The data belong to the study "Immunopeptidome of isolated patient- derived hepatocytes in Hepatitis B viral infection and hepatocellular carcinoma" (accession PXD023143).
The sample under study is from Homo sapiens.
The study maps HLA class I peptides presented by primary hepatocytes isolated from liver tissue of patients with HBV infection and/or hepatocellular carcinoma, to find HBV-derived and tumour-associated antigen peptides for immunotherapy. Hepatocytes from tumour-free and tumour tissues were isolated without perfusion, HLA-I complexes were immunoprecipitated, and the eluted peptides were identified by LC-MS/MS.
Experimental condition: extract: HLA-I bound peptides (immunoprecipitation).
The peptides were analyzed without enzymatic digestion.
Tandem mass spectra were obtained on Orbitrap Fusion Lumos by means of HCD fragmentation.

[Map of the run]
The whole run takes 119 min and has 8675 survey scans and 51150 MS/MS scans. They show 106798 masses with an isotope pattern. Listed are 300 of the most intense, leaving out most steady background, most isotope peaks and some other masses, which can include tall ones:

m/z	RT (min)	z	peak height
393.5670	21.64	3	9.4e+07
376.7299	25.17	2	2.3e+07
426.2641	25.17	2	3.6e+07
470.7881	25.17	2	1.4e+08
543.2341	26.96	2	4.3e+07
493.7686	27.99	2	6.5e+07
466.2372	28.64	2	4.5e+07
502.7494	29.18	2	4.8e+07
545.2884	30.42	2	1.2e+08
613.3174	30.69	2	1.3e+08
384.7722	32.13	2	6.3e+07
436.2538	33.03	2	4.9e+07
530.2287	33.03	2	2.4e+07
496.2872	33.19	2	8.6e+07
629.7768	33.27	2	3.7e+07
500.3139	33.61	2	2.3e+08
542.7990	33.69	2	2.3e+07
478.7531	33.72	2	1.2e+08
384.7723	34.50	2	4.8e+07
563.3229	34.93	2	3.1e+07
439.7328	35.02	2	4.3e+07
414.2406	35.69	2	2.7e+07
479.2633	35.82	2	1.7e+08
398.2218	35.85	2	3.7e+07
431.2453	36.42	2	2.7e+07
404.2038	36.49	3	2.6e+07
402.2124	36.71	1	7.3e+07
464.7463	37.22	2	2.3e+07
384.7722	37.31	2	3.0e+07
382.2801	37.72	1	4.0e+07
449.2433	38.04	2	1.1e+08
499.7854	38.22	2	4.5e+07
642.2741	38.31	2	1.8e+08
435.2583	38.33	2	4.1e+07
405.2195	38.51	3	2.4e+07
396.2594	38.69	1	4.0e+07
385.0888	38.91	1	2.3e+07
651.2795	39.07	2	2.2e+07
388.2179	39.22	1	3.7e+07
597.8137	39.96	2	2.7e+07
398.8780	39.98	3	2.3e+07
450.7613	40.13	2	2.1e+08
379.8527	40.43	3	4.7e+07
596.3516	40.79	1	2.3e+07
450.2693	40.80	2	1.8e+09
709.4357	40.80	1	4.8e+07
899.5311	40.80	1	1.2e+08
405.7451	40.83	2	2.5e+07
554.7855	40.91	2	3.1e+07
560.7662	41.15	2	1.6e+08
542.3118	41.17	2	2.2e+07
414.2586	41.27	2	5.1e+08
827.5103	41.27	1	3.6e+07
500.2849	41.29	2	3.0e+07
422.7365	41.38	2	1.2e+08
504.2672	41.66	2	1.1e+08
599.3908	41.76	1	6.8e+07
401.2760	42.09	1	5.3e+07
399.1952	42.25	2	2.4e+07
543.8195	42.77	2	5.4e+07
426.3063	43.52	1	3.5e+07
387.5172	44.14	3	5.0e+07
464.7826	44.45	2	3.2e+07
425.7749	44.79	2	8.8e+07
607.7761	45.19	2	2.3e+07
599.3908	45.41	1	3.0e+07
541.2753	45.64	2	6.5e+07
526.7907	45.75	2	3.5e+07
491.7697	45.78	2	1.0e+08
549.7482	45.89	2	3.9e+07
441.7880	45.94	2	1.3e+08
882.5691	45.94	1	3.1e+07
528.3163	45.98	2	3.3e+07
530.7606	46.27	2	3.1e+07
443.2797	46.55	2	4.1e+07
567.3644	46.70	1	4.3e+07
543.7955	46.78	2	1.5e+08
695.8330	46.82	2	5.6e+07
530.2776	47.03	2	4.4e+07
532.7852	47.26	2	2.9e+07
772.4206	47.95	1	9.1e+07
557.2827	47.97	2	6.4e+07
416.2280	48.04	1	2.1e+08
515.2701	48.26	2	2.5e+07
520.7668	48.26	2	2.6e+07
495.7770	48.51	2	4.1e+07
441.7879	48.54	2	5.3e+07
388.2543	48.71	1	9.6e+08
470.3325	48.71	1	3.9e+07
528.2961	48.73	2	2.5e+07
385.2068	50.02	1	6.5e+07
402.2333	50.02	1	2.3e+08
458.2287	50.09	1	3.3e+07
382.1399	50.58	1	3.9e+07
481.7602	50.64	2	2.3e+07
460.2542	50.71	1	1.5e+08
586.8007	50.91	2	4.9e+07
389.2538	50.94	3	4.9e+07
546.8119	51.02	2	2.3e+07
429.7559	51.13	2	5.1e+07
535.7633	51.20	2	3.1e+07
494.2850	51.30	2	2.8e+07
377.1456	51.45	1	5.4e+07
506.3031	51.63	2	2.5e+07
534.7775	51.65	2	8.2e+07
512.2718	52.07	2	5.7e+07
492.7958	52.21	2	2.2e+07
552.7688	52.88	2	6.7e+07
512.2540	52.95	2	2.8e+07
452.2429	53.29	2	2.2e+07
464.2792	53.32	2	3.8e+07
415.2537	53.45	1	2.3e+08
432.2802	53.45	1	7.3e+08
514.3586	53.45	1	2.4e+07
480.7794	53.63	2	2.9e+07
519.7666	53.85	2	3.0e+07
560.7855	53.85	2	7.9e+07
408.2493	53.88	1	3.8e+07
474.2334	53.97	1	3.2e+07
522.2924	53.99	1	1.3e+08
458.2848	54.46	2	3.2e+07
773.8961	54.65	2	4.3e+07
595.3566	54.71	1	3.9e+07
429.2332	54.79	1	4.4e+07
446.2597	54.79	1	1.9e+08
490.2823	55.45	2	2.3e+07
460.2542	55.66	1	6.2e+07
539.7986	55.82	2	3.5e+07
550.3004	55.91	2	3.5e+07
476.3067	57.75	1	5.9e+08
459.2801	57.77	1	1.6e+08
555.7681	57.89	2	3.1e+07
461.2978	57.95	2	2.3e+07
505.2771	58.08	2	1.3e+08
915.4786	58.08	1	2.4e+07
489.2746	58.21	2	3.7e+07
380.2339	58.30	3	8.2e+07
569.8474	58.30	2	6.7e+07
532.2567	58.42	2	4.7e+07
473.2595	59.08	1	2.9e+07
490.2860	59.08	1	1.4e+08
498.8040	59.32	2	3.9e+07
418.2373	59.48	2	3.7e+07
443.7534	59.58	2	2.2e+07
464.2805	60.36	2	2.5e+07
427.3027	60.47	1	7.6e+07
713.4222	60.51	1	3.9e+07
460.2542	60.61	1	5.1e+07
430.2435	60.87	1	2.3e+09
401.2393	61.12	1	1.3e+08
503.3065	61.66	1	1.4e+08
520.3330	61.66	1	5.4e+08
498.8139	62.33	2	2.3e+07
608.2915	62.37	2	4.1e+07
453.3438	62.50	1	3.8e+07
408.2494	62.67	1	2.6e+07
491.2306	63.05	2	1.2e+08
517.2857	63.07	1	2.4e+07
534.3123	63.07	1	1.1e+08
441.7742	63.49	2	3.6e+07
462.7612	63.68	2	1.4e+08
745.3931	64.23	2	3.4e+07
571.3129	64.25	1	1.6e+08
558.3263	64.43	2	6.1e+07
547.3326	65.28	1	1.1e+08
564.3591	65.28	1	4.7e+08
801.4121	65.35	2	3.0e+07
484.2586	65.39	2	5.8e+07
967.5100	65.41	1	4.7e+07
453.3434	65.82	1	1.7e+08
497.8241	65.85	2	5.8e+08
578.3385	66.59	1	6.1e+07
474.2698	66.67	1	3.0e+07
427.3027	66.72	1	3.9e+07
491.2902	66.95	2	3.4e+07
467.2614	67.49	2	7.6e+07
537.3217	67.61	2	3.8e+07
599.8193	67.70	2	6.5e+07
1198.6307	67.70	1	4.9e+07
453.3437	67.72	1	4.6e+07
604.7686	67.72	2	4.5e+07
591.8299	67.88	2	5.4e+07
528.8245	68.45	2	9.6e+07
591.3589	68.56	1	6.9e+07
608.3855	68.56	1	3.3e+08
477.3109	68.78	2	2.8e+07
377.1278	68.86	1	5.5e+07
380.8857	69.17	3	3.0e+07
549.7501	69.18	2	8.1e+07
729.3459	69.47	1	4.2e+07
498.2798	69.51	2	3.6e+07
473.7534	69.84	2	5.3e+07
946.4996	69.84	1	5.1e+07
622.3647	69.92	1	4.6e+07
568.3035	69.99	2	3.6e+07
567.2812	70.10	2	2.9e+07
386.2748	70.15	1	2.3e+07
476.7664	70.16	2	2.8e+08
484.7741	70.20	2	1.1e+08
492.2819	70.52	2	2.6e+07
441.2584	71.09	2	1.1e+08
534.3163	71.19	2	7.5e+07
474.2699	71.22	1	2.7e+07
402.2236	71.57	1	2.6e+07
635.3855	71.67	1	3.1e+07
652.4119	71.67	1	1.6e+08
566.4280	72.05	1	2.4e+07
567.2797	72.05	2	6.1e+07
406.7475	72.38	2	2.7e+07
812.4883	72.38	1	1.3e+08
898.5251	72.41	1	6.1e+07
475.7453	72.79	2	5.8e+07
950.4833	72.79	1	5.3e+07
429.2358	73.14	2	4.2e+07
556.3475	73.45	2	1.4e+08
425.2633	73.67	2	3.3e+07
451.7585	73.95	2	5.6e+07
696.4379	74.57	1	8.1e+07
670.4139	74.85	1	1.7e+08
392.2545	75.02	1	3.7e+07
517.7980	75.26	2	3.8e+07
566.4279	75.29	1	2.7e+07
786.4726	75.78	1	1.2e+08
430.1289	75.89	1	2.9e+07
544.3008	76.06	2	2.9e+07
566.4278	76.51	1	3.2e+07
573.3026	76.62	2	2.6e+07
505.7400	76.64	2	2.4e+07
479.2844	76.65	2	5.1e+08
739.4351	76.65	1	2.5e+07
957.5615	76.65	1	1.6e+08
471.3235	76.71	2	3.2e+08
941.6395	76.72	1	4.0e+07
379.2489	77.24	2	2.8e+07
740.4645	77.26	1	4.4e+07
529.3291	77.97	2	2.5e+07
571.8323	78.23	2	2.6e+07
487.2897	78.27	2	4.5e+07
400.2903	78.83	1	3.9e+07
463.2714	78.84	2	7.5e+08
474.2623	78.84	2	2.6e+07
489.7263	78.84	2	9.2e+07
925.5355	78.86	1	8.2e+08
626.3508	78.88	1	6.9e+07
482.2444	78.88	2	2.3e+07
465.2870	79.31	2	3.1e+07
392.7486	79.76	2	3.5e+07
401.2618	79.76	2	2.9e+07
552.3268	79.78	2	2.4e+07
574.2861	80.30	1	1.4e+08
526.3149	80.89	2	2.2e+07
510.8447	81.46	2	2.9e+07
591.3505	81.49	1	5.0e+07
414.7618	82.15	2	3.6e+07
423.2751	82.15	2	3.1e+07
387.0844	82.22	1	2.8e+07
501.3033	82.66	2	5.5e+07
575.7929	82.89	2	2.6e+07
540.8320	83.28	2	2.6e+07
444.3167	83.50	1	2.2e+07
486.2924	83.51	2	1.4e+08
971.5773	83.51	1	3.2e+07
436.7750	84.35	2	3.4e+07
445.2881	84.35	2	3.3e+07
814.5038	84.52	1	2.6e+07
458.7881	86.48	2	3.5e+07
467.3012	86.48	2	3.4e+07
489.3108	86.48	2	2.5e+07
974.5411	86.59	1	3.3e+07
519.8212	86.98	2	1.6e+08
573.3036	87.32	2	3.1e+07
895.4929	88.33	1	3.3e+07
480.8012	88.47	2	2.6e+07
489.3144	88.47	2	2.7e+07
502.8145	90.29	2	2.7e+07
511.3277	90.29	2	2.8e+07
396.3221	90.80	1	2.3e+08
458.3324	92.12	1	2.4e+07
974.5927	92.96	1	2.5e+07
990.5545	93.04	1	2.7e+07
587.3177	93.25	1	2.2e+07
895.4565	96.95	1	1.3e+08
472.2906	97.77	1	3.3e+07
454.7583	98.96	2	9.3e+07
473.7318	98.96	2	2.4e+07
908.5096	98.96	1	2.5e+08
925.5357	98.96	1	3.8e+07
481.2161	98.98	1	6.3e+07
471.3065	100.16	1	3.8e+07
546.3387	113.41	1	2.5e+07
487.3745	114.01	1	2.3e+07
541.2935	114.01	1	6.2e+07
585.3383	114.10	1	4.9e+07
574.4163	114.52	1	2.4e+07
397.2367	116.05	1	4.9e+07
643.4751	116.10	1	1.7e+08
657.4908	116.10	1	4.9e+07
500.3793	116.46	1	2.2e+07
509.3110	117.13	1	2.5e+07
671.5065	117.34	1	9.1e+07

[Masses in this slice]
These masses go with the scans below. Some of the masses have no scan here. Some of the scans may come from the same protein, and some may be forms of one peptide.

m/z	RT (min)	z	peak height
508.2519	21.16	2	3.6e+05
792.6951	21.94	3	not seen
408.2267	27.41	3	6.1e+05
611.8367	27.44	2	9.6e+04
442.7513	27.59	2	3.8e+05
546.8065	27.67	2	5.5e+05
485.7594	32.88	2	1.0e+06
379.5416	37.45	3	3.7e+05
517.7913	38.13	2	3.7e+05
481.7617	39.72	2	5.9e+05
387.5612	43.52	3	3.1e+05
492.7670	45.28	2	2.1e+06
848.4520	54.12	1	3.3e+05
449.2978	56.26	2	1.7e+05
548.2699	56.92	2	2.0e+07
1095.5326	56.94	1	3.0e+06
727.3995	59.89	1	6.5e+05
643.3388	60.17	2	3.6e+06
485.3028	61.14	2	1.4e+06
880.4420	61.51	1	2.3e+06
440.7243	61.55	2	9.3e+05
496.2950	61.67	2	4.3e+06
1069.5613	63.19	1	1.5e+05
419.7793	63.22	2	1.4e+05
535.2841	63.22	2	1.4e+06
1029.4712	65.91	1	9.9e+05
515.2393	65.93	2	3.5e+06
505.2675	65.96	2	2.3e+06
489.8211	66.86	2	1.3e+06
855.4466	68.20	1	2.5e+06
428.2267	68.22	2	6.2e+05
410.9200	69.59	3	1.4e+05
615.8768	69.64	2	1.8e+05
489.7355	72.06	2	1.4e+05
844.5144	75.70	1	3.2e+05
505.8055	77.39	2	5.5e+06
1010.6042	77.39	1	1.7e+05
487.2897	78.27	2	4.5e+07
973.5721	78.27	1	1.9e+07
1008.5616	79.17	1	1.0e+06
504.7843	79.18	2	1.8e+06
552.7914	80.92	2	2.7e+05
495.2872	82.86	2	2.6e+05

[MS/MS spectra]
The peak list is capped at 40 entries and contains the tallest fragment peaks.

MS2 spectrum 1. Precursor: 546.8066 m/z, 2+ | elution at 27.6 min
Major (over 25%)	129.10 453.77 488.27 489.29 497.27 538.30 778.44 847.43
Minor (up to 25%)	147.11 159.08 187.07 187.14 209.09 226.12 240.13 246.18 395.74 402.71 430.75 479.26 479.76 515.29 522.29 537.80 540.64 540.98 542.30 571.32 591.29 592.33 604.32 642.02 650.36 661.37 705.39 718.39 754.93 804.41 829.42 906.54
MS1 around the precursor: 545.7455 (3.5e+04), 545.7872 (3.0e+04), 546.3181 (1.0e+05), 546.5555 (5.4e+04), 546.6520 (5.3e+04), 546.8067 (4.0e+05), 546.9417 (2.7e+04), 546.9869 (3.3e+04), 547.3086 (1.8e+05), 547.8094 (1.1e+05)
Candidate peptides:
* DAKKQFEKV | 0.99
Protein: Arf-GAP with coiled-coil, ANK repeat and PH domain-containing protein 2 (ACAP2, Q15057)
Ions assigned: 159.08 is a2, 187.07 is b2, 246.18 is y2, 453.77 is y7++, 479.26 is b8-H2O++, 479.76 is b8-NH3++, 488.27 is b8++, 489.29 is y8++, 522.29 is y4, 537.80 is p-H2O++, 538.30 is p-NH3++, 571.32 is b5, 650.36 is y5, 718.39 is b6, 778.44 is y6, 829.42 is b7-H2O, 847.43 is b7, 906.54 is y7

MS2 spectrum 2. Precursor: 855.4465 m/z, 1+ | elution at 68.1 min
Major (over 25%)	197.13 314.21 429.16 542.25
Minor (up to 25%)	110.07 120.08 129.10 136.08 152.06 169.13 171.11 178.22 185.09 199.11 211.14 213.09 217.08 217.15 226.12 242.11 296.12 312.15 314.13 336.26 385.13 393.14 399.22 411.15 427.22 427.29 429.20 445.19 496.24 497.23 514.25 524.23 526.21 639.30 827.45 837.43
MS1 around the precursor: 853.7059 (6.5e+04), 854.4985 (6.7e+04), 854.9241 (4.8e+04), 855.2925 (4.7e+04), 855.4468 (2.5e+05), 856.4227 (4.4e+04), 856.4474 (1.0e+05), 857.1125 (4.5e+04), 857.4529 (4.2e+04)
Candidate peptides:
* DPTDIPVV | 0.99
Protein: Ragulator complex protein LAMTOR5 (LAMTOR5, O43504)
Ions assigned: 169.13 is PV-CO internal, 171.11 is PT-CO internal, 185.09 is a2, 197.13 is PV internal, 199.11 is PT internal, 211.14 is IP internal, 213.09 is b2, 217.08 is TD internal, 217.15 is y2, 314.13 is b3, 314.21 is y3, 411.15 is b4-H2O, 427.22 is PTDI internal, 427.29 is y4, 429.16 is b4, 514.25 is a5, 524.23 is b5-H2O, 542.25 is b5, 639.30 is b6, 837.43 is p-H2O

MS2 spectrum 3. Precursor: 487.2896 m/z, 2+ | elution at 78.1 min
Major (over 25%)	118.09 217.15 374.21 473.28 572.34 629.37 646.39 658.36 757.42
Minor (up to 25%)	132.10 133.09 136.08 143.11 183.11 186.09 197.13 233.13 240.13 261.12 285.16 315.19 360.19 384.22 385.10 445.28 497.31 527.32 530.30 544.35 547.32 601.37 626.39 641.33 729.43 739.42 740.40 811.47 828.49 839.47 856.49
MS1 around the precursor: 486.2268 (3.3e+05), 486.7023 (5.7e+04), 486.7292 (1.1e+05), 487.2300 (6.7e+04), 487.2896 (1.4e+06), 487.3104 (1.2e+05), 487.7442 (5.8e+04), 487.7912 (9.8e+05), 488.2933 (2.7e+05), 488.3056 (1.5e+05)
Candidate peptides:
* VPYLVGQVV | 0.95
Protein: Uroporphyrinogen decarboxylase (UROD, P06132)
Ions assigned: 118.09 is y1, 136.08 is immonium Y, 186.09 is GQ internal, 197.13 is b2, 217.15 is y2, 233.13 is PY-CO internal, 261.12 is PY internal, 285.16 is VGQ internal, 360.19 is b3, 374.21 is PYL internal, 384.22 is y4-H2O, 445.28 is a4, 473.28 is b4, 530.30 is PYLVG internal, 544.35 is a5, 572.34 is b5, 601.37 is a6, 629.37 is b6, 658.36 is PYLVGQ internal, 729.43 is a7, 739.42 is b7-H2O, 740.40 is b7-NH3, 757.42 is b7, 839.47 is b8-NH3, 856.49 is b8

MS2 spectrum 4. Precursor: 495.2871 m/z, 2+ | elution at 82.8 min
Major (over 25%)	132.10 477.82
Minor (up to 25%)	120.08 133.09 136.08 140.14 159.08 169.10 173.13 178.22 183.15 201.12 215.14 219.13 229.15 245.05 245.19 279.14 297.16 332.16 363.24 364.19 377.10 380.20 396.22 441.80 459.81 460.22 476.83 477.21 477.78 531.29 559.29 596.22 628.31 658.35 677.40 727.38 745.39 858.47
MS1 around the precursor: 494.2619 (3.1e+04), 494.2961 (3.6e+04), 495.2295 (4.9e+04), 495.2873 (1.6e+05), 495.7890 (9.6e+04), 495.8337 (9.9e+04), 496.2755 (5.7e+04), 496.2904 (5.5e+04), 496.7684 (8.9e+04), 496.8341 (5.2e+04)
Candidate peptides:
* YPAQVVSLI | 0.98
Protein: Glycerate kinase (GLYCTK, Q8IVS8)
Ions assigned: 132.10 is y1, 136.08 is immonium Y, 245.19 is y2, 297.16 is PAQ internal, 332.16 is b3, 396.22 is PAQV internal, 460.22 is b4, 531.29 is a5, 559.29 is b5, 658.35 is b6, 727.38 is b7-H2O, 745.39 is b7, 858.47 is b8

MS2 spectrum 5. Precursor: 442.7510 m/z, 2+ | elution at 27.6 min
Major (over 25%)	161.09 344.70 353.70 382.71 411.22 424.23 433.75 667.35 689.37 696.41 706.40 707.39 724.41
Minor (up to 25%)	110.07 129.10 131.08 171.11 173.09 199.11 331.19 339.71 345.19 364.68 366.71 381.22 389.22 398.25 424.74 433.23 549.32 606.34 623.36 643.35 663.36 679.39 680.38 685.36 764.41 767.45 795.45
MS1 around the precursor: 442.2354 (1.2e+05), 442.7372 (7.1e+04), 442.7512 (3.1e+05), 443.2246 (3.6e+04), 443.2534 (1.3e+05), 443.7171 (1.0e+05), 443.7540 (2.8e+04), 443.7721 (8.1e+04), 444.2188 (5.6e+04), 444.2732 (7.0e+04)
Candidate peptides:
* QLRPAGTAA | 0.99
Protein: KN motif and ankyrin repeat domain-containing protein 2 (KANK2, Q63ZY3)
Ions assigned: 161.09 is y2, 173.09 is TA internal, 353.70 is b7-H2O++, 381.22 is b3-NH3, 389.22 is b8-H2O++, 398.25 is b3, 433.75 is p-H2O++, 549.32 is b5-NH3, 606.34 is b6-NH3, 623.36 is b6, 643.35 is y7, 696.41 is a7, 706.40 is b7-H2O, 724.41 is b7, 767.45 is a8, 795.45 is b8

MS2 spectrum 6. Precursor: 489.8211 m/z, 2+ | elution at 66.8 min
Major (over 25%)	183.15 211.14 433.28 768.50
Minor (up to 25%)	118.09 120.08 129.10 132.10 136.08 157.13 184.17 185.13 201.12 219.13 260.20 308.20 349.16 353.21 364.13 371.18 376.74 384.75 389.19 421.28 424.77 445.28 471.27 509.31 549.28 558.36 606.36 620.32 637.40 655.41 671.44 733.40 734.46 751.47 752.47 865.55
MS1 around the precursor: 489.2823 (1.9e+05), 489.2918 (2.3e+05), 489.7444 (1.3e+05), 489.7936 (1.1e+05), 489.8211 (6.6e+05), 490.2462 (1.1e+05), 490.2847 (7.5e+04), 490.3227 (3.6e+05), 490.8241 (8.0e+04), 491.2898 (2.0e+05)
Candidate peptides:
* LPPLIGQKI | 0.99
Protein: Gamma-secretase-activating protein (GSAP, A4D1B5)
Ions assigned: 132.10 is y1, 183.15 is a2, 211.14 is b2, 260.20 is y2, 308.20 is b3, 384.75 is y7++, 421.28 is b4, 424.77 is y8-NH3++, 433.28 is y8++, 445.28 is y4, 509.31 is PLIGQ internal, 558.36 is y5, 606.36 is PPLIGQ internal, 637.40 is PLIGQK internal, 671.44 is y6, 751.47 is y7-NH3, 768.50 is y7, 865.55 is y8

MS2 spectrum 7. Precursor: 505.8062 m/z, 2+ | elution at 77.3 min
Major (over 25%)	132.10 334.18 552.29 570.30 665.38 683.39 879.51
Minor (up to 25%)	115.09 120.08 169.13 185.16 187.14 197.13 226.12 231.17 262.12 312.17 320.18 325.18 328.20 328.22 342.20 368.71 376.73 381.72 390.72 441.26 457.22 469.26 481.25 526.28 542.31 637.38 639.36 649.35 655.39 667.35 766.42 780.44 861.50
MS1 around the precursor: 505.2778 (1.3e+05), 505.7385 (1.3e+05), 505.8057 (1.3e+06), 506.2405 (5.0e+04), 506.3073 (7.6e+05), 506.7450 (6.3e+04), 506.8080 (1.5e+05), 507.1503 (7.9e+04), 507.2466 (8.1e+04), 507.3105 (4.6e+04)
Candidate peptides:
* IAFHTIPVI | 0.99
Protein: All-trans-retinol 13,14-reductase (RETSAT, Q6NUM9)
Ions assigned: 120.08 is immonium F, 132.10 is y1, 169.13 is PV-CO internal, 197.13 is PV internal, 231.17 is y2, 328.22 is y3, 342.20 is b6++, 381.72 is b7-H2O++, 390.72 is b7++, 441.26 is a4, 457.22 is AFHT internal, 469.26 is b4, 542.31 is a5, 552.29 is b5-H2O, 570.30 is b5, 655.39 is a6, 665.38 is b6-H2O, 683.39 is b6, 780.44 is b7, 861.50 is b8-H2O, 879.51 is b8

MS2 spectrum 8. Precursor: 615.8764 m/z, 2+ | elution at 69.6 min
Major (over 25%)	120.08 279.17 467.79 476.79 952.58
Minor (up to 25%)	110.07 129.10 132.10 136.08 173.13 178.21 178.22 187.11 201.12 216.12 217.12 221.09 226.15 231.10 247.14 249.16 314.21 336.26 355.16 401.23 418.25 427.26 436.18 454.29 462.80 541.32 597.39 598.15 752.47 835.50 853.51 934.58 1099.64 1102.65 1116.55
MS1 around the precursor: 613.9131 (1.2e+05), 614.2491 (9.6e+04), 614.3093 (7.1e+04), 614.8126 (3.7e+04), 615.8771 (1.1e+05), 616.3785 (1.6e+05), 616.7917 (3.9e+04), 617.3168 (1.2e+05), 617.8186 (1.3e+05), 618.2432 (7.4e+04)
Candidate peptides:
* KPKTPSLTVFL | 0.99
Protein: DNA-directed RNA polymerase II subunit RPB1 (POLR2A, P24928)
Ions assigned: 120.08 is immonium F, 132.10 is y1, 173.13 is SL-CO internal, 201.12 is SL internal, 226.15 is b2, 247.14 is VF internal, 279.17 is y2, 314.21 is LTV internal, 418.25 is b8-H2O++, 427.26 is b8++, 467.79 is b9-H2O++, 476.79 is b9++, 541.32 is b10-H2O++, 752.47 is b7, 835.50 is b8-H2O, 853.51 is b8, 934.58 is b9-H2O, 952.58 is b9, 1102.65 is y10

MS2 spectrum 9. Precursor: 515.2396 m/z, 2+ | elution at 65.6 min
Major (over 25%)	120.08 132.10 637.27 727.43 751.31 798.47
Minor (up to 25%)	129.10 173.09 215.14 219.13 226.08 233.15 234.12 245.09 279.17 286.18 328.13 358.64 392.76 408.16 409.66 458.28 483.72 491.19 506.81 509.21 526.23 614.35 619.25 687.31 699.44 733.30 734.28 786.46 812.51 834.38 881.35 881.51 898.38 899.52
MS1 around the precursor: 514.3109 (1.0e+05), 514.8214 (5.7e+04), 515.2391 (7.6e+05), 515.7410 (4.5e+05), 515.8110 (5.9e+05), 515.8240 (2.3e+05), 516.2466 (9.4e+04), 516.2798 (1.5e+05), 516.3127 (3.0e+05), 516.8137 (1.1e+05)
Candidate peptides:
* M(ox)PYTQNFI | 0.99
Protein: Aryl hydrocarbon receptor (AHR, P35869)
Ions assigned: 120.08 is immonium F, 132.10 is y1, 245.09 is b2, 279.17 is y2, 408.16 is b3, 491.19 is b4-H2O, 509.21 is b4, 619.25 is b5-H2O, 637.27 is b5, 687.31 is b6-CH4SO, 733.30 is b6-H2O, 734.28 is b6-NH3, 751.31 is b6, 834.38 is b7-CH4SO, 881.35 is b7-NH3, 898.38 is b7

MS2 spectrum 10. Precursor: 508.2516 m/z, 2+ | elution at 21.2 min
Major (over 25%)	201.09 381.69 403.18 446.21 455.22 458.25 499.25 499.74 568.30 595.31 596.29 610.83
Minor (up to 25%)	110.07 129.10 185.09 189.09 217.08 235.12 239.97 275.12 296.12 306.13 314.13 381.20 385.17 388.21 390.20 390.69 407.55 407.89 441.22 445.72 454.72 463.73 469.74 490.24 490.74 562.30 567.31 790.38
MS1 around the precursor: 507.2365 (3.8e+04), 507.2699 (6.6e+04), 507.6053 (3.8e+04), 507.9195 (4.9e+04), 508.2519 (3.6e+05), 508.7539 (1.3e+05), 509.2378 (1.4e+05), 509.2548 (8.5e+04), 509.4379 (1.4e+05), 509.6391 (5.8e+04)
Candidate peptides:
* QPLHHPSEA | 0.98
Protein: Aryl hydrocarbon receptor (AHR, P35869)
Ions assigned: 110.07 is immonium H, 185.09 is PS internal, 189.09 is SE-CO internal, 201.09 is y2-H2O, 217.08 is SE internal, 235.12 is HP internal, 275.12 is HH internal, 296.12 is PSE-H2O internal, 306.13 is y3, 314.13 is PSE internal, 385.17 is y4-H2O, 388.21 is LHH internal, 390.20 is b7-H2O++, 390.69 is b7-NH3++, 403.18 is y4, 454.72 is b8-H2O++, 455.22 is b8-NH3++, 458.25 is b4-H2O, 463.73 is b8++, 499.25 is p-H2O++, 499.74 is p-NH3++, 595.31 is b5-H2O, 596.29 is b5-NH3, 790.38 is y7

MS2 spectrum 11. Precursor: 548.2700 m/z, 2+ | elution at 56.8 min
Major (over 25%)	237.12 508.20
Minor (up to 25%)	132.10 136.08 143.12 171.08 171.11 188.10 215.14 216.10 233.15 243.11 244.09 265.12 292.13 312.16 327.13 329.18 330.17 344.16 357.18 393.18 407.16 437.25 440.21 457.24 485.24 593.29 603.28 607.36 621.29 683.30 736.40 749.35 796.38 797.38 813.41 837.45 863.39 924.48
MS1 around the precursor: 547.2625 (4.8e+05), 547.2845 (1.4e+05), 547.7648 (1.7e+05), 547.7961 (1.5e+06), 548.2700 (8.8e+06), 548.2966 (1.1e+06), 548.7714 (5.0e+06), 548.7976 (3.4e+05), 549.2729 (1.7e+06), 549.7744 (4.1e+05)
Candidate peptides:
* TYQDIQNTI | 0.99
Protein: DNA-directed RNA polymerase II subunit RPB1 (POLR2A, P24928)
Ions assigned: 132.10 is y1, 136.08 is immonium Y, 188.10 is NT-CO internal, 215.14 is y2-H2O, 216.10 is NT internal, 233.15 is y2, 237.12 is a2, 243.11 is QN internal, 244.09 is QD internal, 265.12 is b2, 292.13 is YQ internal, 329.18 is y3-H2O, 330.17 is y3-NH3, 344.16 is QNT internal, 357.18 is QDI internal, 393.18 is b3, 407.16 is YQD internal, 457.24 is y4-H2O, 485.24 is QDIQ internal, 508.20 is b4, 593.29 is a5, 603.28 is b5-H2O, 621.29 is b5, 749.35 is b6, 813.41 is y7-H2O, 863.39 is b7
Further peaks fit a co-eluting peptide: GLSTEGIYRV, charge 2, m/z 547.80; its peaks: 171.11 is b2, 437.25 is y3, 607.36 is y5, 736.40 is y6, 837.45 is y7, 924.48 is y8

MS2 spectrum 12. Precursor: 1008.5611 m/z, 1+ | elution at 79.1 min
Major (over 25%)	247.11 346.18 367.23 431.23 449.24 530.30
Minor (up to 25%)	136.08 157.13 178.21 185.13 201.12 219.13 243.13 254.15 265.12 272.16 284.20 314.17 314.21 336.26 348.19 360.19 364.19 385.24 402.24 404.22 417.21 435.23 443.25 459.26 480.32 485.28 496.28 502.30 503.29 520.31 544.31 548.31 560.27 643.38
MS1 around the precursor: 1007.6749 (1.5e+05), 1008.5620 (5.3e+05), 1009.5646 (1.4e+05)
Candidate peptides:
* ALYTVIETV | 0.99
Protein: Receptor expression-enhancing protein 3 (REEP3, Q6NUK4)
Ions assigned: 136.08 is immonium Y, 157.13 is a2, 185.13 is b2, 201.12 is y2-H2O, 219.13 is y2, 243.13 is IE internal, 247.11 is YT-H2O internal, 265.12 is YT internal, 314.21 is TVI internal, 346.18 is YTV-H2O internal, 348.19 is b3, 364.19 is YTV internal, 431.23 is b4-H2O, 443.25 is y4-H2O, 449.24 is b4, 520.31 is a5, 530.30 is b5-H2O, 548.31 is b5, 643.38 is b6-H2O

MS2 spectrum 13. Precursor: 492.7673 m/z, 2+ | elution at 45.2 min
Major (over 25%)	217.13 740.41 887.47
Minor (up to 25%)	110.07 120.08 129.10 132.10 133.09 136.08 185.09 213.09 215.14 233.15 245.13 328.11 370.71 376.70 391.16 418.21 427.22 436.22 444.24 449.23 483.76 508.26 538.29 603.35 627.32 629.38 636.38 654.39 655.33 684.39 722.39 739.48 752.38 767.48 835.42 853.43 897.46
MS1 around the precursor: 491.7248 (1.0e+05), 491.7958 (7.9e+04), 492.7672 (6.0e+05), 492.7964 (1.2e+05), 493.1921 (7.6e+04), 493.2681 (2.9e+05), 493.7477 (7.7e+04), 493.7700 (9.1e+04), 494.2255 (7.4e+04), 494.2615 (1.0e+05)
Candidate peptides:
* PFHRVDTI | 0.99
Protein: Galectin-9B (LGALS9B, Q3B8N2) (or a close relative)
Ions assigned: 110.07 is immonium H, 120.08 is immonium F, 132.10 is y1, 215.14 is y2-H2O, 217.13 is a2, 233.15 is y2, 245.13 is b2, 370.71 is y6++, 376.70 is b6++, 418.21 is b7-H2O++, 427.22 is b7++, 444.24 is y7++, 483.76 is p-H2O++, 508.26 is HRVD internal, 538.29 is b4, 603.35 is y5, 722.39 is y6-H2O, 740.41 is y6, 752.38 is b6, 835.42 is b7-H2O, 853.43 is b7, 887.47 is y7

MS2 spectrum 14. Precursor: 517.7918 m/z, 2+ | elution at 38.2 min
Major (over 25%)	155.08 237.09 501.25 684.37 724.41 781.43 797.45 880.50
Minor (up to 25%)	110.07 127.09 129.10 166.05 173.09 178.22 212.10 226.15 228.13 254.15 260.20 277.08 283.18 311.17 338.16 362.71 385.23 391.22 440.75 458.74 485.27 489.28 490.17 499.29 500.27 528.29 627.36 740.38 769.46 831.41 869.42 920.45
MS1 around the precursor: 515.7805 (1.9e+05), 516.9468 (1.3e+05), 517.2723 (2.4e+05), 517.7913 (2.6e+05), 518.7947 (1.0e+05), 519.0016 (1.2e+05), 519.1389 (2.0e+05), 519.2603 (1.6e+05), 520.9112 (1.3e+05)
Candidate peptides:
* GPVGPVGARGPA | 0.95
Protein: Collagen alpha-1(I) chain (COL1A1, P02452)
Ions assigned: 127.09 is a2, 155.08 is b2, 226.15 is a3, 228.13 is VGA internal, 254.15 is b3, 283.18 is a4, 311.17 is b4, 362.71 is y8++, 391.22 is y9++, 489.28 is y11++, 528.29 is y6, 627.36 is y7, 724.41 is y8, 781.43 is y9, 880.50 is y10

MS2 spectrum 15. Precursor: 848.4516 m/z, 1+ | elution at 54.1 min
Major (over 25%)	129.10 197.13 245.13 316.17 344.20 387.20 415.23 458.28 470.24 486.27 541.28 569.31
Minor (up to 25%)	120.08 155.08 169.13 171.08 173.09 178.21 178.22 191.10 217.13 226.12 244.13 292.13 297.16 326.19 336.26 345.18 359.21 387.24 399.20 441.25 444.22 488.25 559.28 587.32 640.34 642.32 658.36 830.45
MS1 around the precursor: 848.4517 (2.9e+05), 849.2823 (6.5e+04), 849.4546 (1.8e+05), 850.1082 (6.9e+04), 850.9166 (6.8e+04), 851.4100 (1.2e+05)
Candidate peptides:
* VPFAATATA | 0.99
Protein: Muscleblind-like protein 1 (MBNL1, Q9NR56)
Ions assigned: 120.08 is immonium F, 169.13 is a2, 173.09 is y2-H2O, 191.10 is y2, 197.13 is b2, 244.13 is y3-H2O, 316.17 is PFA internal, 344.20 is b3, 345.18 is y4-H2O, 387.20 is PFAA internal, 387.24 is a4, 415.23 is b4, 458.28 is a5, 486.27 is b5, 488.25 is PFAAT internal, 569.31 is b6-H2O, 587.32 is b6, 640.34 is b7-H2O, 658.36 is b7, 830.45 is p-H2O

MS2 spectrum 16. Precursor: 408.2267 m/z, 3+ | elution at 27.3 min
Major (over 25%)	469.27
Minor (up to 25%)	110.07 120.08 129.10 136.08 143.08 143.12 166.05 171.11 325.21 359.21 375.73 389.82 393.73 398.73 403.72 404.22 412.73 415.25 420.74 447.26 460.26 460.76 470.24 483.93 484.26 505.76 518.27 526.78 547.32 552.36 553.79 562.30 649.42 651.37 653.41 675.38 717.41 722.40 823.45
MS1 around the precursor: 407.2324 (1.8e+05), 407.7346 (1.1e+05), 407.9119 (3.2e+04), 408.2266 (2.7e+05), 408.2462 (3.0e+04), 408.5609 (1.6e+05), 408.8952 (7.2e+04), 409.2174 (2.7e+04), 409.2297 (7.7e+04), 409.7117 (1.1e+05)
Candidate peptides:
* VADPTAHRRSL | 0.90
Protein: KN motif and ankyrin repeat domain-containing protein 2 (KANK2, Q63ZY3)
Ions assigned: 110.07 is immonium H, 143.12 is a2, 171.11 is b2, 420.74 is y7++, 460.26 is y8-H2O++, 460.76 is y8-NH3++, 469.27 is y8++, 518.27 is y9-NH3++, 526.78 is y9++, 553.79 is y10-NH3++, 562.30 is y10++, 651.37 is y5-NH3, 722.40 is y6-NH3, 823.45 is y7-NH3

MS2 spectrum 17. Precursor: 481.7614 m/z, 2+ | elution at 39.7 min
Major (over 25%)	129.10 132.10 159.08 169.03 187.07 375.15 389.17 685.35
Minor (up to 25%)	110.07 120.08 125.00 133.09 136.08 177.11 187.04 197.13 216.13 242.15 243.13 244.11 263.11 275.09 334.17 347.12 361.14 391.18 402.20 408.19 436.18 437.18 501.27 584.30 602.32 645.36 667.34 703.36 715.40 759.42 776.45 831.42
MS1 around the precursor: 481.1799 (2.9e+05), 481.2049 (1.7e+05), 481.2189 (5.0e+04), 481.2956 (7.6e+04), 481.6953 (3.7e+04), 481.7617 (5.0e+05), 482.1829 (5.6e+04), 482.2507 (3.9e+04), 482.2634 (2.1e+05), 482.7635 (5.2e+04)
Candidate peptides:
* DASKVTTQI | 0.99
Protein: STE20-like serine/threonine-protein kinase (SLK, Q9H2G2)
Ions assigned: 132.10 is y1, 159.08 is a2, 187.07 is b2, 242.15 is y2-H2O, 243.13 is y2-NH3, 402.20 is b4, 501.27 is b5, 584.30 is b6-H2O, 602.32 is b6, 685.35 is b7-H2O, 703.36 is b7, 759.42 is y7-NH3, 776.45 is y7, 831.42 is b8

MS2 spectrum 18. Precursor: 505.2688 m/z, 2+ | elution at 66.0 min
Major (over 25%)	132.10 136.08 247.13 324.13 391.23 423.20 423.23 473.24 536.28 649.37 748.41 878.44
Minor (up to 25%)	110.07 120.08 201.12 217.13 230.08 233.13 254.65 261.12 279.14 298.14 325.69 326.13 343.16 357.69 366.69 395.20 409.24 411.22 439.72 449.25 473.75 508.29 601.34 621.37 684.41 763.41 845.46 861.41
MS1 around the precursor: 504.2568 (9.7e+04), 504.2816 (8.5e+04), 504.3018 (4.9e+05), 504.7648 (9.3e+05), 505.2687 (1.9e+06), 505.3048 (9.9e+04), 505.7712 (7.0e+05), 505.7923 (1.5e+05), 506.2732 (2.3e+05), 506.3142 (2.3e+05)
Candidate peptides:
* DAHVILNDI | 0.99
Protein: Integrin-linked kinase-associated serine/threonine phosphatase 2C (ILKAP, Q9H0C8)
Ions assigned: 110.07 is immonium H, 132.10 is y1, 230.08 is ND internal, 247.13 is y2, 324.13 is b3, 343.16 is y3-H2O, 395.20 is a4, 423.20 is b4, 439.72 is b8++, 508.29 is a5, 536.28 is b5, 621.37 is a6, 649.37 is b6, 763.41 is b7, 861.41 is b8-NH3, 878.44 is b8

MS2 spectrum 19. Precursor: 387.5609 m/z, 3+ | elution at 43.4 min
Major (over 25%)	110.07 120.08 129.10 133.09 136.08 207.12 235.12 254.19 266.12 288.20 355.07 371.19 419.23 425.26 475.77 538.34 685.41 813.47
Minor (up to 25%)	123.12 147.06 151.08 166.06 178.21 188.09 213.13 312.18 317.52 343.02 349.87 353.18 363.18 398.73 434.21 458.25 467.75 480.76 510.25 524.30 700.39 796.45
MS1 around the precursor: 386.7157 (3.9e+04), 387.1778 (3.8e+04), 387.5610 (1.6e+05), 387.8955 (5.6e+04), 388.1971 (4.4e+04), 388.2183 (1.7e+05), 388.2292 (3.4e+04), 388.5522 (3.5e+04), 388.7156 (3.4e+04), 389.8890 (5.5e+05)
Candidate peptides:
* IPHQFIHRI | 0.99
Protein: Glycerol-3-phosphate dehydrogenase 1-like protein (GPD1L, Q8N335)
Ions assigned: 110.07 is immonium H, 120.08 is immonium F, 207.12 is PH-CO internal, 213.13 is y3++, 235.12 is PH internal, 266.12 is HQ internal, 288.20 is y2, 317.52 is y7+++, 349.87 is y8+++, 363.18 is PHQ internal, 398.73 is y6-NH3++, 425.26 is y3, 458.25 is b4-H2O, 475.77 is y7++, 510.25 is PHQF internal, 524.30 is y8++, 538.34 is y4, 685.41 is y5, 796.45 is y6-NH3, 813.47 is y6

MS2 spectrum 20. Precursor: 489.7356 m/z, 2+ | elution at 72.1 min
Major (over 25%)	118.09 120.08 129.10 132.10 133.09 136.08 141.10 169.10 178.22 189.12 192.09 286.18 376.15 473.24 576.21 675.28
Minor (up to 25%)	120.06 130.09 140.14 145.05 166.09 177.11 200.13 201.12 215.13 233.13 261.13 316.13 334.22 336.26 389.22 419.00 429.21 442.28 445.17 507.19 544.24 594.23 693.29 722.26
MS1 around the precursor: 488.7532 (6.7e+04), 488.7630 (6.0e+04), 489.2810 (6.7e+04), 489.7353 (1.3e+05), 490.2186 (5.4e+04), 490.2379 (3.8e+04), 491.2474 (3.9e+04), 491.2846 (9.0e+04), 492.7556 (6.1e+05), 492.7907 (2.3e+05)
Candidate peptides:
* M(ox)LDMSVPAV | 0.99
Protein: Lon protease homolog 2, peroxisomal (LONP2, Q86WA8)
Ions assigned: 118.09 is y1, 189.12 is y2, 233.13 is a2, 261.13 is b2, 286.18 is y3, 376.15 is b3, 507.19 is b4, 576.21 is b5-H2O, 594.23 is b5, 675.28 is b6-H2O, 693.29 is b6

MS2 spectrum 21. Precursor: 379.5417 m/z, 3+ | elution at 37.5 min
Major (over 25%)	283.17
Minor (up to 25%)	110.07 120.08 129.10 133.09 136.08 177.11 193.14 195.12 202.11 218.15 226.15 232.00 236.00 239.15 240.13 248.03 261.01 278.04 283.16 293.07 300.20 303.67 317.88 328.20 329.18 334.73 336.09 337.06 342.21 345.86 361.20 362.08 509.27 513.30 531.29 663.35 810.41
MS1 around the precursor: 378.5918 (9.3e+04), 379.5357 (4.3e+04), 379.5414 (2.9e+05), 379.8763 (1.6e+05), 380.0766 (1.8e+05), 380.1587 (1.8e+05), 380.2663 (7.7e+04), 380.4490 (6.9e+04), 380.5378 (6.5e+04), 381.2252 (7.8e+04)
Candidate peptides:
* TPKFGPYQKA | 0.90
Protein: Serine/threonine-protein kinase LATS2 (LATS2, Q9NRM7)
Ions assigned: 120.08 is immonium F, 136.08 is immonium Y, 218.15 is y2, 303.67 is y5++, 328.20 is y3-H2O, 329.18 is y3-NH3, 345.86 is y9+++, 509.27 is y4, 531.29 is b5, 663.35 is y6, 810.41 is y7

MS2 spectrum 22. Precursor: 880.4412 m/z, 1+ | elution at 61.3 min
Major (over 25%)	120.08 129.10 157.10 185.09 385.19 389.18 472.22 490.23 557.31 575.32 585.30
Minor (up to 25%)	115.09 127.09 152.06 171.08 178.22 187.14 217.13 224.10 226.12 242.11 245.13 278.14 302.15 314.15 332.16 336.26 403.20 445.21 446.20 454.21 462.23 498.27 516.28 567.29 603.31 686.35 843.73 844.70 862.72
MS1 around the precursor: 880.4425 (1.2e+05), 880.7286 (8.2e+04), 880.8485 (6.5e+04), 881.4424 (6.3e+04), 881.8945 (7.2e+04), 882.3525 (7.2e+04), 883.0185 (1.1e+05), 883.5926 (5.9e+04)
Candidate peptides:
* SPFGTITSA | 0.95
Protein: Polyadenylate-binding protein 1 (PABPC1, P11940) (or a close relative)
Ions assigned: 120.08 is immonium F, 157.10 is a2, 185.09 is b2, 217.13 is PF-CO internal, 245.13 is PF internal, 278.14 is y3, 302.15 is PFG internal, 332.16 is b3, 389.18 is b4, 403.20 is PFGT internal, 462.23 is a5, 472.22 is b5-H2O, 490.23 is b5, 516.28 is PFGTI internal, 575.32 is a6, 585.30 is b6-H2O, 603.31 is b6, 686.35 is b7-H2O

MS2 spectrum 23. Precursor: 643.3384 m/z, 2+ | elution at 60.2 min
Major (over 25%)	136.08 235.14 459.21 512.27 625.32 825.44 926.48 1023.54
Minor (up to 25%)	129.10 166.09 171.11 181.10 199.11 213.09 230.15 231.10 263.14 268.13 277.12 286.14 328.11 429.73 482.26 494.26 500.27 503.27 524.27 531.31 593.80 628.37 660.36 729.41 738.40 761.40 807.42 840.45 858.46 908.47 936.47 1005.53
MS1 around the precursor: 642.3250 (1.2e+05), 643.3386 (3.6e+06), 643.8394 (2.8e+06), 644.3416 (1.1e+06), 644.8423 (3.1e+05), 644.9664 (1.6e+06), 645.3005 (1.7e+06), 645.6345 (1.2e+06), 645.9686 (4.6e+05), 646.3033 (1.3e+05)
Candidate peptides:
* VYPTSLTKTEF | 0.99
Protein: UDP-glucuronosyltransferase 2B10 (UGT2B10, P36537) (or a close relative)
Ions assigned: 136.08 is immonium Y, 166.09 is y1, 171.11 is PT-CO internal, 181.10 is PT-H2O internal, 199.11 is PT internal, 213.09 is TE-H2O internal, 230.15 is TK internal, 231.10 is TE internal, 235.14 is a2, 263.14 is b2, 268.13 is PTS-H2O internal, 277.12 is y2-H2O, 286.14 is PTS internal, 500.27 is PTSLT internal, 503.27 is y9-H2O++, 512.27 is y9++, 524.27 is y4, 593.80 is y10++, 625.32 is y5, 628.37 is PTSLTK internal, 738.40 is y6, 807.42 is y7-H2O, 825.44 is y7, 908.47 is y8-H2O, 926.48 is y8, 1005.53 is y9-H2O, 1023.54 is y9

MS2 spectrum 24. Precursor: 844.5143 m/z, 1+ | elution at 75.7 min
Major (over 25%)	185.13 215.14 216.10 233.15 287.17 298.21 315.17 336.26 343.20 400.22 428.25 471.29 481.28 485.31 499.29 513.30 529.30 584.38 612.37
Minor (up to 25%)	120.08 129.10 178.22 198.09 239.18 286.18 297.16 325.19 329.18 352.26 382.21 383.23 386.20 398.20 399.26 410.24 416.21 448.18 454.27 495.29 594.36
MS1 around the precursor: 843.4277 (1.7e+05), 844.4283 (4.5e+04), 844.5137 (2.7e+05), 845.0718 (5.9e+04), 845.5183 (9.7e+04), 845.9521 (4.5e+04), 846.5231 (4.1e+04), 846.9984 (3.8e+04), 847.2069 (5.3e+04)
Candidate peptides:
* LAITGGVTL | 0.99
Protein: E3 ubiquitin-protein ligase RNF19B (RNF19B, Q6ZMZ0)
Ions assigned: 185.13 is b2, 198.09 is TGG-H2O internal, 215.14 is y2-H2O, 216.10 is TGG internal, 233.15 is y2, 286.18 is AIT internal, 298.21 is b3, 315.17 is TGGV internal, 329.18 is ITGG internal, 343.20 is AITG internal, 399.26 is b4, 428.25 is y5-H2O, 485.31 is a6, 495.29 is b6-H2O, 513.30 is b6, 529.30 is y6-H2O, 584.38 is a7, 594.36 is b7-H2O, 612.37 is b7

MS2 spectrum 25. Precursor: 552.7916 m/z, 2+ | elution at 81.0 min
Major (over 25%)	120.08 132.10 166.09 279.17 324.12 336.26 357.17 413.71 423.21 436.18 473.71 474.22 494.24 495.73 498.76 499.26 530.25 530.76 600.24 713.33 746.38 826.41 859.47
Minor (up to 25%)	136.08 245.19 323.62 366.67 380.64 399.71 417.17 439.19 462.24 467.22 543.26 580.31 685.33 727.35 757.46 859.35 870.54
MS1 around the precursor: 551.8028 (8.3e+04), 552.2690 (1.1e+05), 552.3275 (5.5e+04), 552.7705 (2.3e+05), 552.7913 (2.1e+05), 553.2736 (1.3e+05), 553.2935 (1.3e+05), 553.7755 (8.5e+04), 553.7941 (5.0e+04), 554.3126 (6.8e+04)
Candidate peptides:
* VM(ox)DTHLLFL | 0.95
Protein: Glycerate kinase (GLYCTK, Q8IVS8)
Ions assigned: 120.08 is immonium F, 132.10 is y1, 279.17 is y2, 357.17 is b6++, 413.71 is b7++, 467.22 is DTHL internal, 600.24 is b5, 685.33 is a6, 713.33 is b6, 826.41 is b7

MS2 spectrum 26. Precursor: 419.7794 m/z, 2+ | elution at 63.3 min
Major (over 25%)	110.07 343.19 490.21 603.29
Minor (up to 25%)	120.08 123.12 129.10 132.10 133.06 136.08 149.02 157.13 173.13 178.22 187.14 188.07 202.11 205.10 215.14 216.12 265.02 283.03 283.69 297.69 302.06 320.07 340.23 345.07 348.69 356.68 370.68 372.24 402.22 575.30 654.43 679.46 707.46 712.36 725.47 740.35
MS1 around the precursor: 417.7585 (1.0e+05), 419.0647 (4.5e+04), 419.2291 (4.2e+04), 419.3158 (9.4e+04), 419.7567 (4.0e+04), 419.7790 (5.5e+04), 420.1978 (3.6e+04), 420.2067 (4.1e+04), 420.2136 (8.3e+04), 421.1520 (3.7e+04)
Candidate peptides:
* LAGRVPLI | 0.90
Protein: Uroporphyrinogen decarboxylase (UROD, P06132)
Ions assigned: 132.10 is y1, 157.13 is a2, 297.69 is b6++, 654.43 is y6, 679.46 is a7, 707.46 is b7, 725.47 is y7

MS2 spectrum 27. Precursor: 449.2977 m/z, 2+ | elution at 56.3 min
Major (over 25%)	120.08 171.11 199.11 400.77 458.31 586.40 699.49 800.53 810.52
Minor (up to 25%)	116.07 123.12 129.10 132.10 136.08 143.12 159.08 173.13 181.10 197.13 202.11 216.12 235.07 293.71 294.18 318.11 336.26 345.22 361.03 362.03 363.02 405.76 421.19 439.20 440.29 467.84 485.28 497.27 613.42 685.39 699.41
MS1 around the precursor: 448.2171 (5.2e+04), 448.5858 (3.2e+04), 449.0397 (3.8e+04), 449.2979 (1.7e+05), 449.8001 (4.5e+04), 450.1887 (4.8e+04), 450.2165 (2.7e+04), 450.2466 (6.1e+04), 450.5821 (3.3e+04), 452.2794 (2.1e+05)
Candidate peptides: no reliable match

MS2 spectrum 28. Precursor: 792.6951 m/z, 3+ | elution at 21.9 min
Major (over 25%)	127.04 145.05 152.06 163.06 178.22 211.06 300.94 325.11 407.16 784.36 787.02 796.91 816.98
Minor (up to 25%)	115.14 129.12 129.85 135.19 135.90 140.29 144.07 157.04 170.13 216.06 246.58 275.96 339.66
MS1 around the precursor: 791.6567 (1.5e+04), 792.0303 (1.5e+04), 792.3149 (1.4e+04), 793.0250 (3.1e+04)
Candidate peptides: not identified

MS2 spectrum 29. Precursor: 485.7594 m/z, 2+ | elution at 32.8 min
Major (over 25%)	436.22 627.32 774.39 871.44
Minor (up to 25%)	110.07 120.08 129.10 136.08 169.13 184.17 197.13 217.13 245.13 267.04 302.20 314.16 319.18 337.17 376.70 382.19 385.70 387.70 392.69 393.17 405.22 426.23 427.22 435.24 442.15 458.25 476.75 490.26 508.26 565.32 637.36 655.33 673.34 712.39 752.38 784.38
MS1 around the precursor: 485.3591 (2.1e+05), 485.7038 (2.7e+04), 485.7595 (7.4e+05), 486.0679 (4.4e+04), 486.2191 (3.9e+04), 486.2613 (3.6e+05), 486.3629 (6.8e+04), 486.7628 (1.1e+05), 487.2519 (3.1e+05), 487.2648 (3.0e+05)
Candidate peptides:
* VPFHRVDT | 0.95
Protein: Galectin-9B (LGALS9B, Q3B8N2) (or a close relative)
Ions assigned: 110.07 is immonium H, 120.08 is immonium F, 169.13 is a2, 197.13 is b2, 217.13 is PF-CO internal, 245.13 is PF internal, 314.16 is y5++, 319.18 is b5++, 382.19 is PFH internal, 387.70 is y6++, 426.23 is b7++, 427.22 is y7-H2O++, 436.22 is y7++, 476.75 is p-H2O++, 490.26 is y4, 508.26 is HRVD internal, 627.32 is y5, 637.36 is b5, 752.38 is PFHRVD internal, 774.39 is y6, 871.44 is y7

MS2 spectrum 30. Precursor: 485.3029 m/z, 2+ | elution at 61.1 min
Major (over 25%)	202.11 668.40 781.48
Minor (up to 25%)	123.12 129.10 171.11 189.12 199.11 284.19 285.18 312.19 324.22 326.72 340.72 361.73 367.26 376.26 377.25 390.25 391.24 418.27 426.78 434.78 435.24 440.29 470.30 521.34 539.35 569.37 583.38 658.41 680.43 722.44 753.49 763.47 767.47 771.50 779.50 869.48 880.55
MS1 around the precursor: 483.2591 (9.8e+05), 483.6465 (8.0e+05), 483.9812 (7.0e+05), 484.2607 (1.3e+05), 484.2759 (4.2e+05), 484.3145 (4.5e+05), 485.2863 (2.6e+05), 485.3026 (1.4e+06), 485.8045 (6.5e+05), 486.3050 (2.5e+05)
Candidate peptides:
* TPIKVELVA | 0.99
Protein: CDGSH iron-sulfur domain-containing protein 3, mitochondrial (CISD3, P0C7P0)
Ions assigned: 171.11 is a2, 189.12 is y2, 199.11 is b2, 312.19 is b3, 377.25 is y7-H2O++, 391.24 is b7++, 434.78 is y8++, 440.29 is b4, 470.30 is IKVE internal, 521.34 is b5-H2O, 539.35 is b5, 658.41 is y6, 668.40 is b6, 680.43 is PIKVEL internal, 753.49 is y7-H2O, 763.47 is b7-H2O, 771.50 is y7, 781.48 is b7, 880.55 is b8

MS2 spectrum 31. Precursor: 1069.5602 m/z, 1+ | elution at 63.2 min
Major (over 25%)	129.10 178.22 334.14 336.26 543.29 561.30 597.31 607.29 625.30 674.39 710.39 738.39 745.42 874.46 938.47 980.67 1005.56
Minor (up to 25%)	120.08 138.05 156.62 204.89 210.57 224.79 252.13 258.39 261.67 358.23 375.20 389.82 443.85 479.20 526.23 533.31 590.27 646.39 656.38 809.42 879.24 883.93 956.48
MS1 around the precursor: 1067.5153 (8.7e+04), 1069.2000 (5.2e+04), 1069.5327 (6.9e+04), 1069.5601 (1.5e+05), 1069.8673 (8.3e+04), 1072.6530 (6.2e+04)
Candidate peptides:
* KYM(ox)SVIAEL | 0.99
Protein: ATP synthase mitochondrial F1 complex assembly factor 1 (ATPAF1, Q5TC12)
Ions assigned: 334.14 is M(ox)SV internal, 375.20 is b3-CH4SO, 526.23 is b4, 561.30 is b5-CH4SO, 597.31 is a5, 607.29 is b5-H2O, 625.30 is b5, 674.39 is b6-CH4SO, 710.39 is a6, 738.39 is b6, 745.42 is b7-CH4SO, 809.42 is b7, 874.46 is b8-CH4SO, 938.47 is b8, 1005.56 is p-CH4SO

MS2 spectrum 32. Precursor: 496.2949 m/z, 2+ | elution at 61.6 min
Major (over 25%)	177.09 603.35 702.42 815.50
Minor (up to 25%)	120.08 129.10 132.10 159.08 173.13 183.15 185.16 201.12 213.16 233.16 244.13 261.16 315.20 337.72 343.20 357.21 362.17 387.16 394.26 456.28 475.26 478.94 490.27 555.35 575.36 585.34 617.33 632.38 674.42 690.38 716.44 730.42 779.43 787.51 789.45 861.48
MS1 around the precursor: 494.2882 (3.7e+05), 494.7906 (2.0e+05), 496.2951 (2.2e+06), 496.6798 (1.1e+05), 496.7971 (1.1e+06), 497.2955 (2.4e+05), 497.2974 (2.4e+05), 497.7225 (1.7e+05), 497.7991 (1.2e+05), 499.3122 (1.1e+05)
Candidate peptides:
* LVKDVFISA | 0.99
Protein: Proteasome subunit beta type-1 (PSMB1, P20618)
Ions assigned: 120.08 is immonium F, 159.08 is y2-H2O, 173.13 is IS-CO internal, 177.09 is y2, 185.16 is a2, 201.12 is IS internal, 213.16 is b2, 233.16 is FI-CO internal, 244.13 is KD internal, 261.16 is FI internal, 343.20 is b6-NH3++, 362.17 is DVF internal, 456.28 is b4, 475.26 is DVFI internal, 490.27 is KDVF internal, 555.35 is b5, 674.42 is a6, 702.42 is b6, 779.43 is y7, 787.51 is a7, 815.50 is b7

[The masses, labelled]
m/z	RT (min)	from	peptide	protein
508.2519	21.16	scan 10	QPLHHPSEA	AHR
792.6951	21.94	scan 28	unknown	-
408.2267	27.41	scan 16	VADPTAHRRSL	KANK2
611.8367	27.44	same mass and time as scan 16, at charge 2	VADPTAHRRSL	KANK2
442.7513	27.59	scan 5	QLRPAGTAA	KANK2
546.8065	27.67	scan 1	DAKKQFEKV	ACAP2
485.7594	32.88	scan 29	VPFHRVDT	LGALS9B (or a close relative)
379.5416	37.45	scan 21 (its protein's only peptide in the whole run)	TPKFGPYQKA	LATS2 (rests on one peptide)
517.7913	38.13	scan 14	GPVGPVGARGPA	COL1A1
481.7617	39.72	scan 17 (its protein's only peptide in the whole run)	DASKVTTQI	SLK (rests on one peptide)
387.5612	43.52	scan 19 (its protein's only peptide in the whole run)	IPHQFIHRI	GPD1L (rests on one peptide)
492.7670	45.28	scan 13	PFHRVDTI	LGALS9B (or a close relative)
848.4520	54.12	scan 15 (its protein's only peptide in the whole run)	VPFAATATA	MBNL1 (rests on one peptide)
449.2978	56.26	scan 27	unknown	-
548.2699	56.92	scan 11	TYQDIQNTI	POLR2A
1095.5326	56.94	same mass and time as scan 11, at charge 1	TYQDIQNTI	POLR2A
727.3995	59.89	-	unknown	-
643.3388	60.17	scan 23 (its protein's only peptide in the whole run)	VYPTSLTKTEF	UGT2B10 (or a close relative) (rests on one peptide)
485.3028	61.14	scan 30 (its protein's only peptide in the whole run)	TPIKVELVA	CISD3 (rests on one peptide)
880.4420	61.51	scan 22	SPFGTITSA	PABPC1 (or a close relative)
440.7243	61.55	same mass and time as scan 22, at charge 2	SPFGTITSA	PABPC1 (or a close relative)
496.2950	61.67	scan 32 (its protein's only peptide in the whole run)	LVKDVFISA	PSMB1 (rests on one peptide)
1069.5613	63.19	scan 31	KYM(ox)SVIAEL	ATPAF1
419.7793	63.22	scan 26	LAGRVPLI	UROD
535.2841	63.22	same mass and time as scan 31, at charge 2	KYM(ox)SVIAEL	ATPAF1
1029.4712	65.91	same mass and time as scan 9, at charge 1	M(ox)PYTQNFI	AHR
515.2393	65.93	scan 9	M(ox)PYTQNFI	AHR
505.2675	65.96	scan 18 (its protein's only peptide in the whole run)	DAHVILNDI	ILKAP (rests on one peptide)
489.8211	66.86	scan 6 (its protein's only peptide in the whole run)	LPPLIGQKI	GSAP (rests on one peptide)
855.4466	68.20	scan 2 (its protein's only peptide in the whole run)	DPTDIPVV	LAMTOR5 (rests on one peptide)
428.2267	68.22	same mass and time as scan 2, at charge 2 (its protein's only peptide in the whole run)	DPTDIPVV	LAMTOR5 (rests on one peptide)
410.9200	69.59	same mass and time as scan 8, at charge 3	KPKTPSLTVFL	POLR2A
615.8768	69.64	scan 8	KPKTPSLTVFL	POLR2A
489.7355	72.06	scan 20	M(ox)LDMSVPAV	LONP2
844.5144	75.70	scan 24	LAITGGVTL	RNF19B
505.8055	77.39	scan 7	IAFHTIPVI	RETSAT
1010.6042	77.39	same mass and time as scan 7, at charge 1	IAFHTIPVI	RETSAT
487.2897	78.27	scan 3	VPYLVGQVV	UROD
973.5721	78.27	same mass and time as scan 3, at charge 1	VPYLVGQVV	UROD
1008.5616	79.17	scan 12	ALYTVIETV	REEP3
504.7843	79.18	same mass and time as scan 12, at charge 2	ALYTVIETV	REEP3
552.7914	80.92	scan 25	VM(ox)DTHLLFL	GLYCTK
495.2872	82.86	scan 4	YPAQVVSLI	GLYCTK

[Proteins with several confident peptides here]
- Scans 3 and 26: 2 peptides of Uroporphyrinogen decarboxylase (UROD, P06132). These scans cover residues 145-152 and 200-208 of its 367 residues.
- Scans 4 and 25: 2 peptides of Glycerate kinase (GLYCTK, Q8IVS8). These scans cover residues 232-240 and 512-520 of its 523 residues.
- Scans 5 and 16: 2 peptides of KN motif and ankyrin repeat domain-containing protein 2 (KANK2, Q63ZY3). These scans cover residues 489-499 and 546-554 of its 851 residues.
- Scans 8 and 11: 2 peptides of DNA-directed RNA polymerase II subunit RPB1 (POLR2A, P24928). These scans cover residues 698-706 and 1133-1143 of its 1970 residues.
- Scans 9 and 10: 2 peptides of Aryl hydrocarbon receptor (AHR, P35869). These scans cover residues 694-701 and 828-836 of its 848 residues.
- Scans 13 and 29: 2 peptides of Galectin-9B (LGALS9B, Q3B8N2). These scans cover residues 126-134 of its 356 residues. Each could also come from a close relative.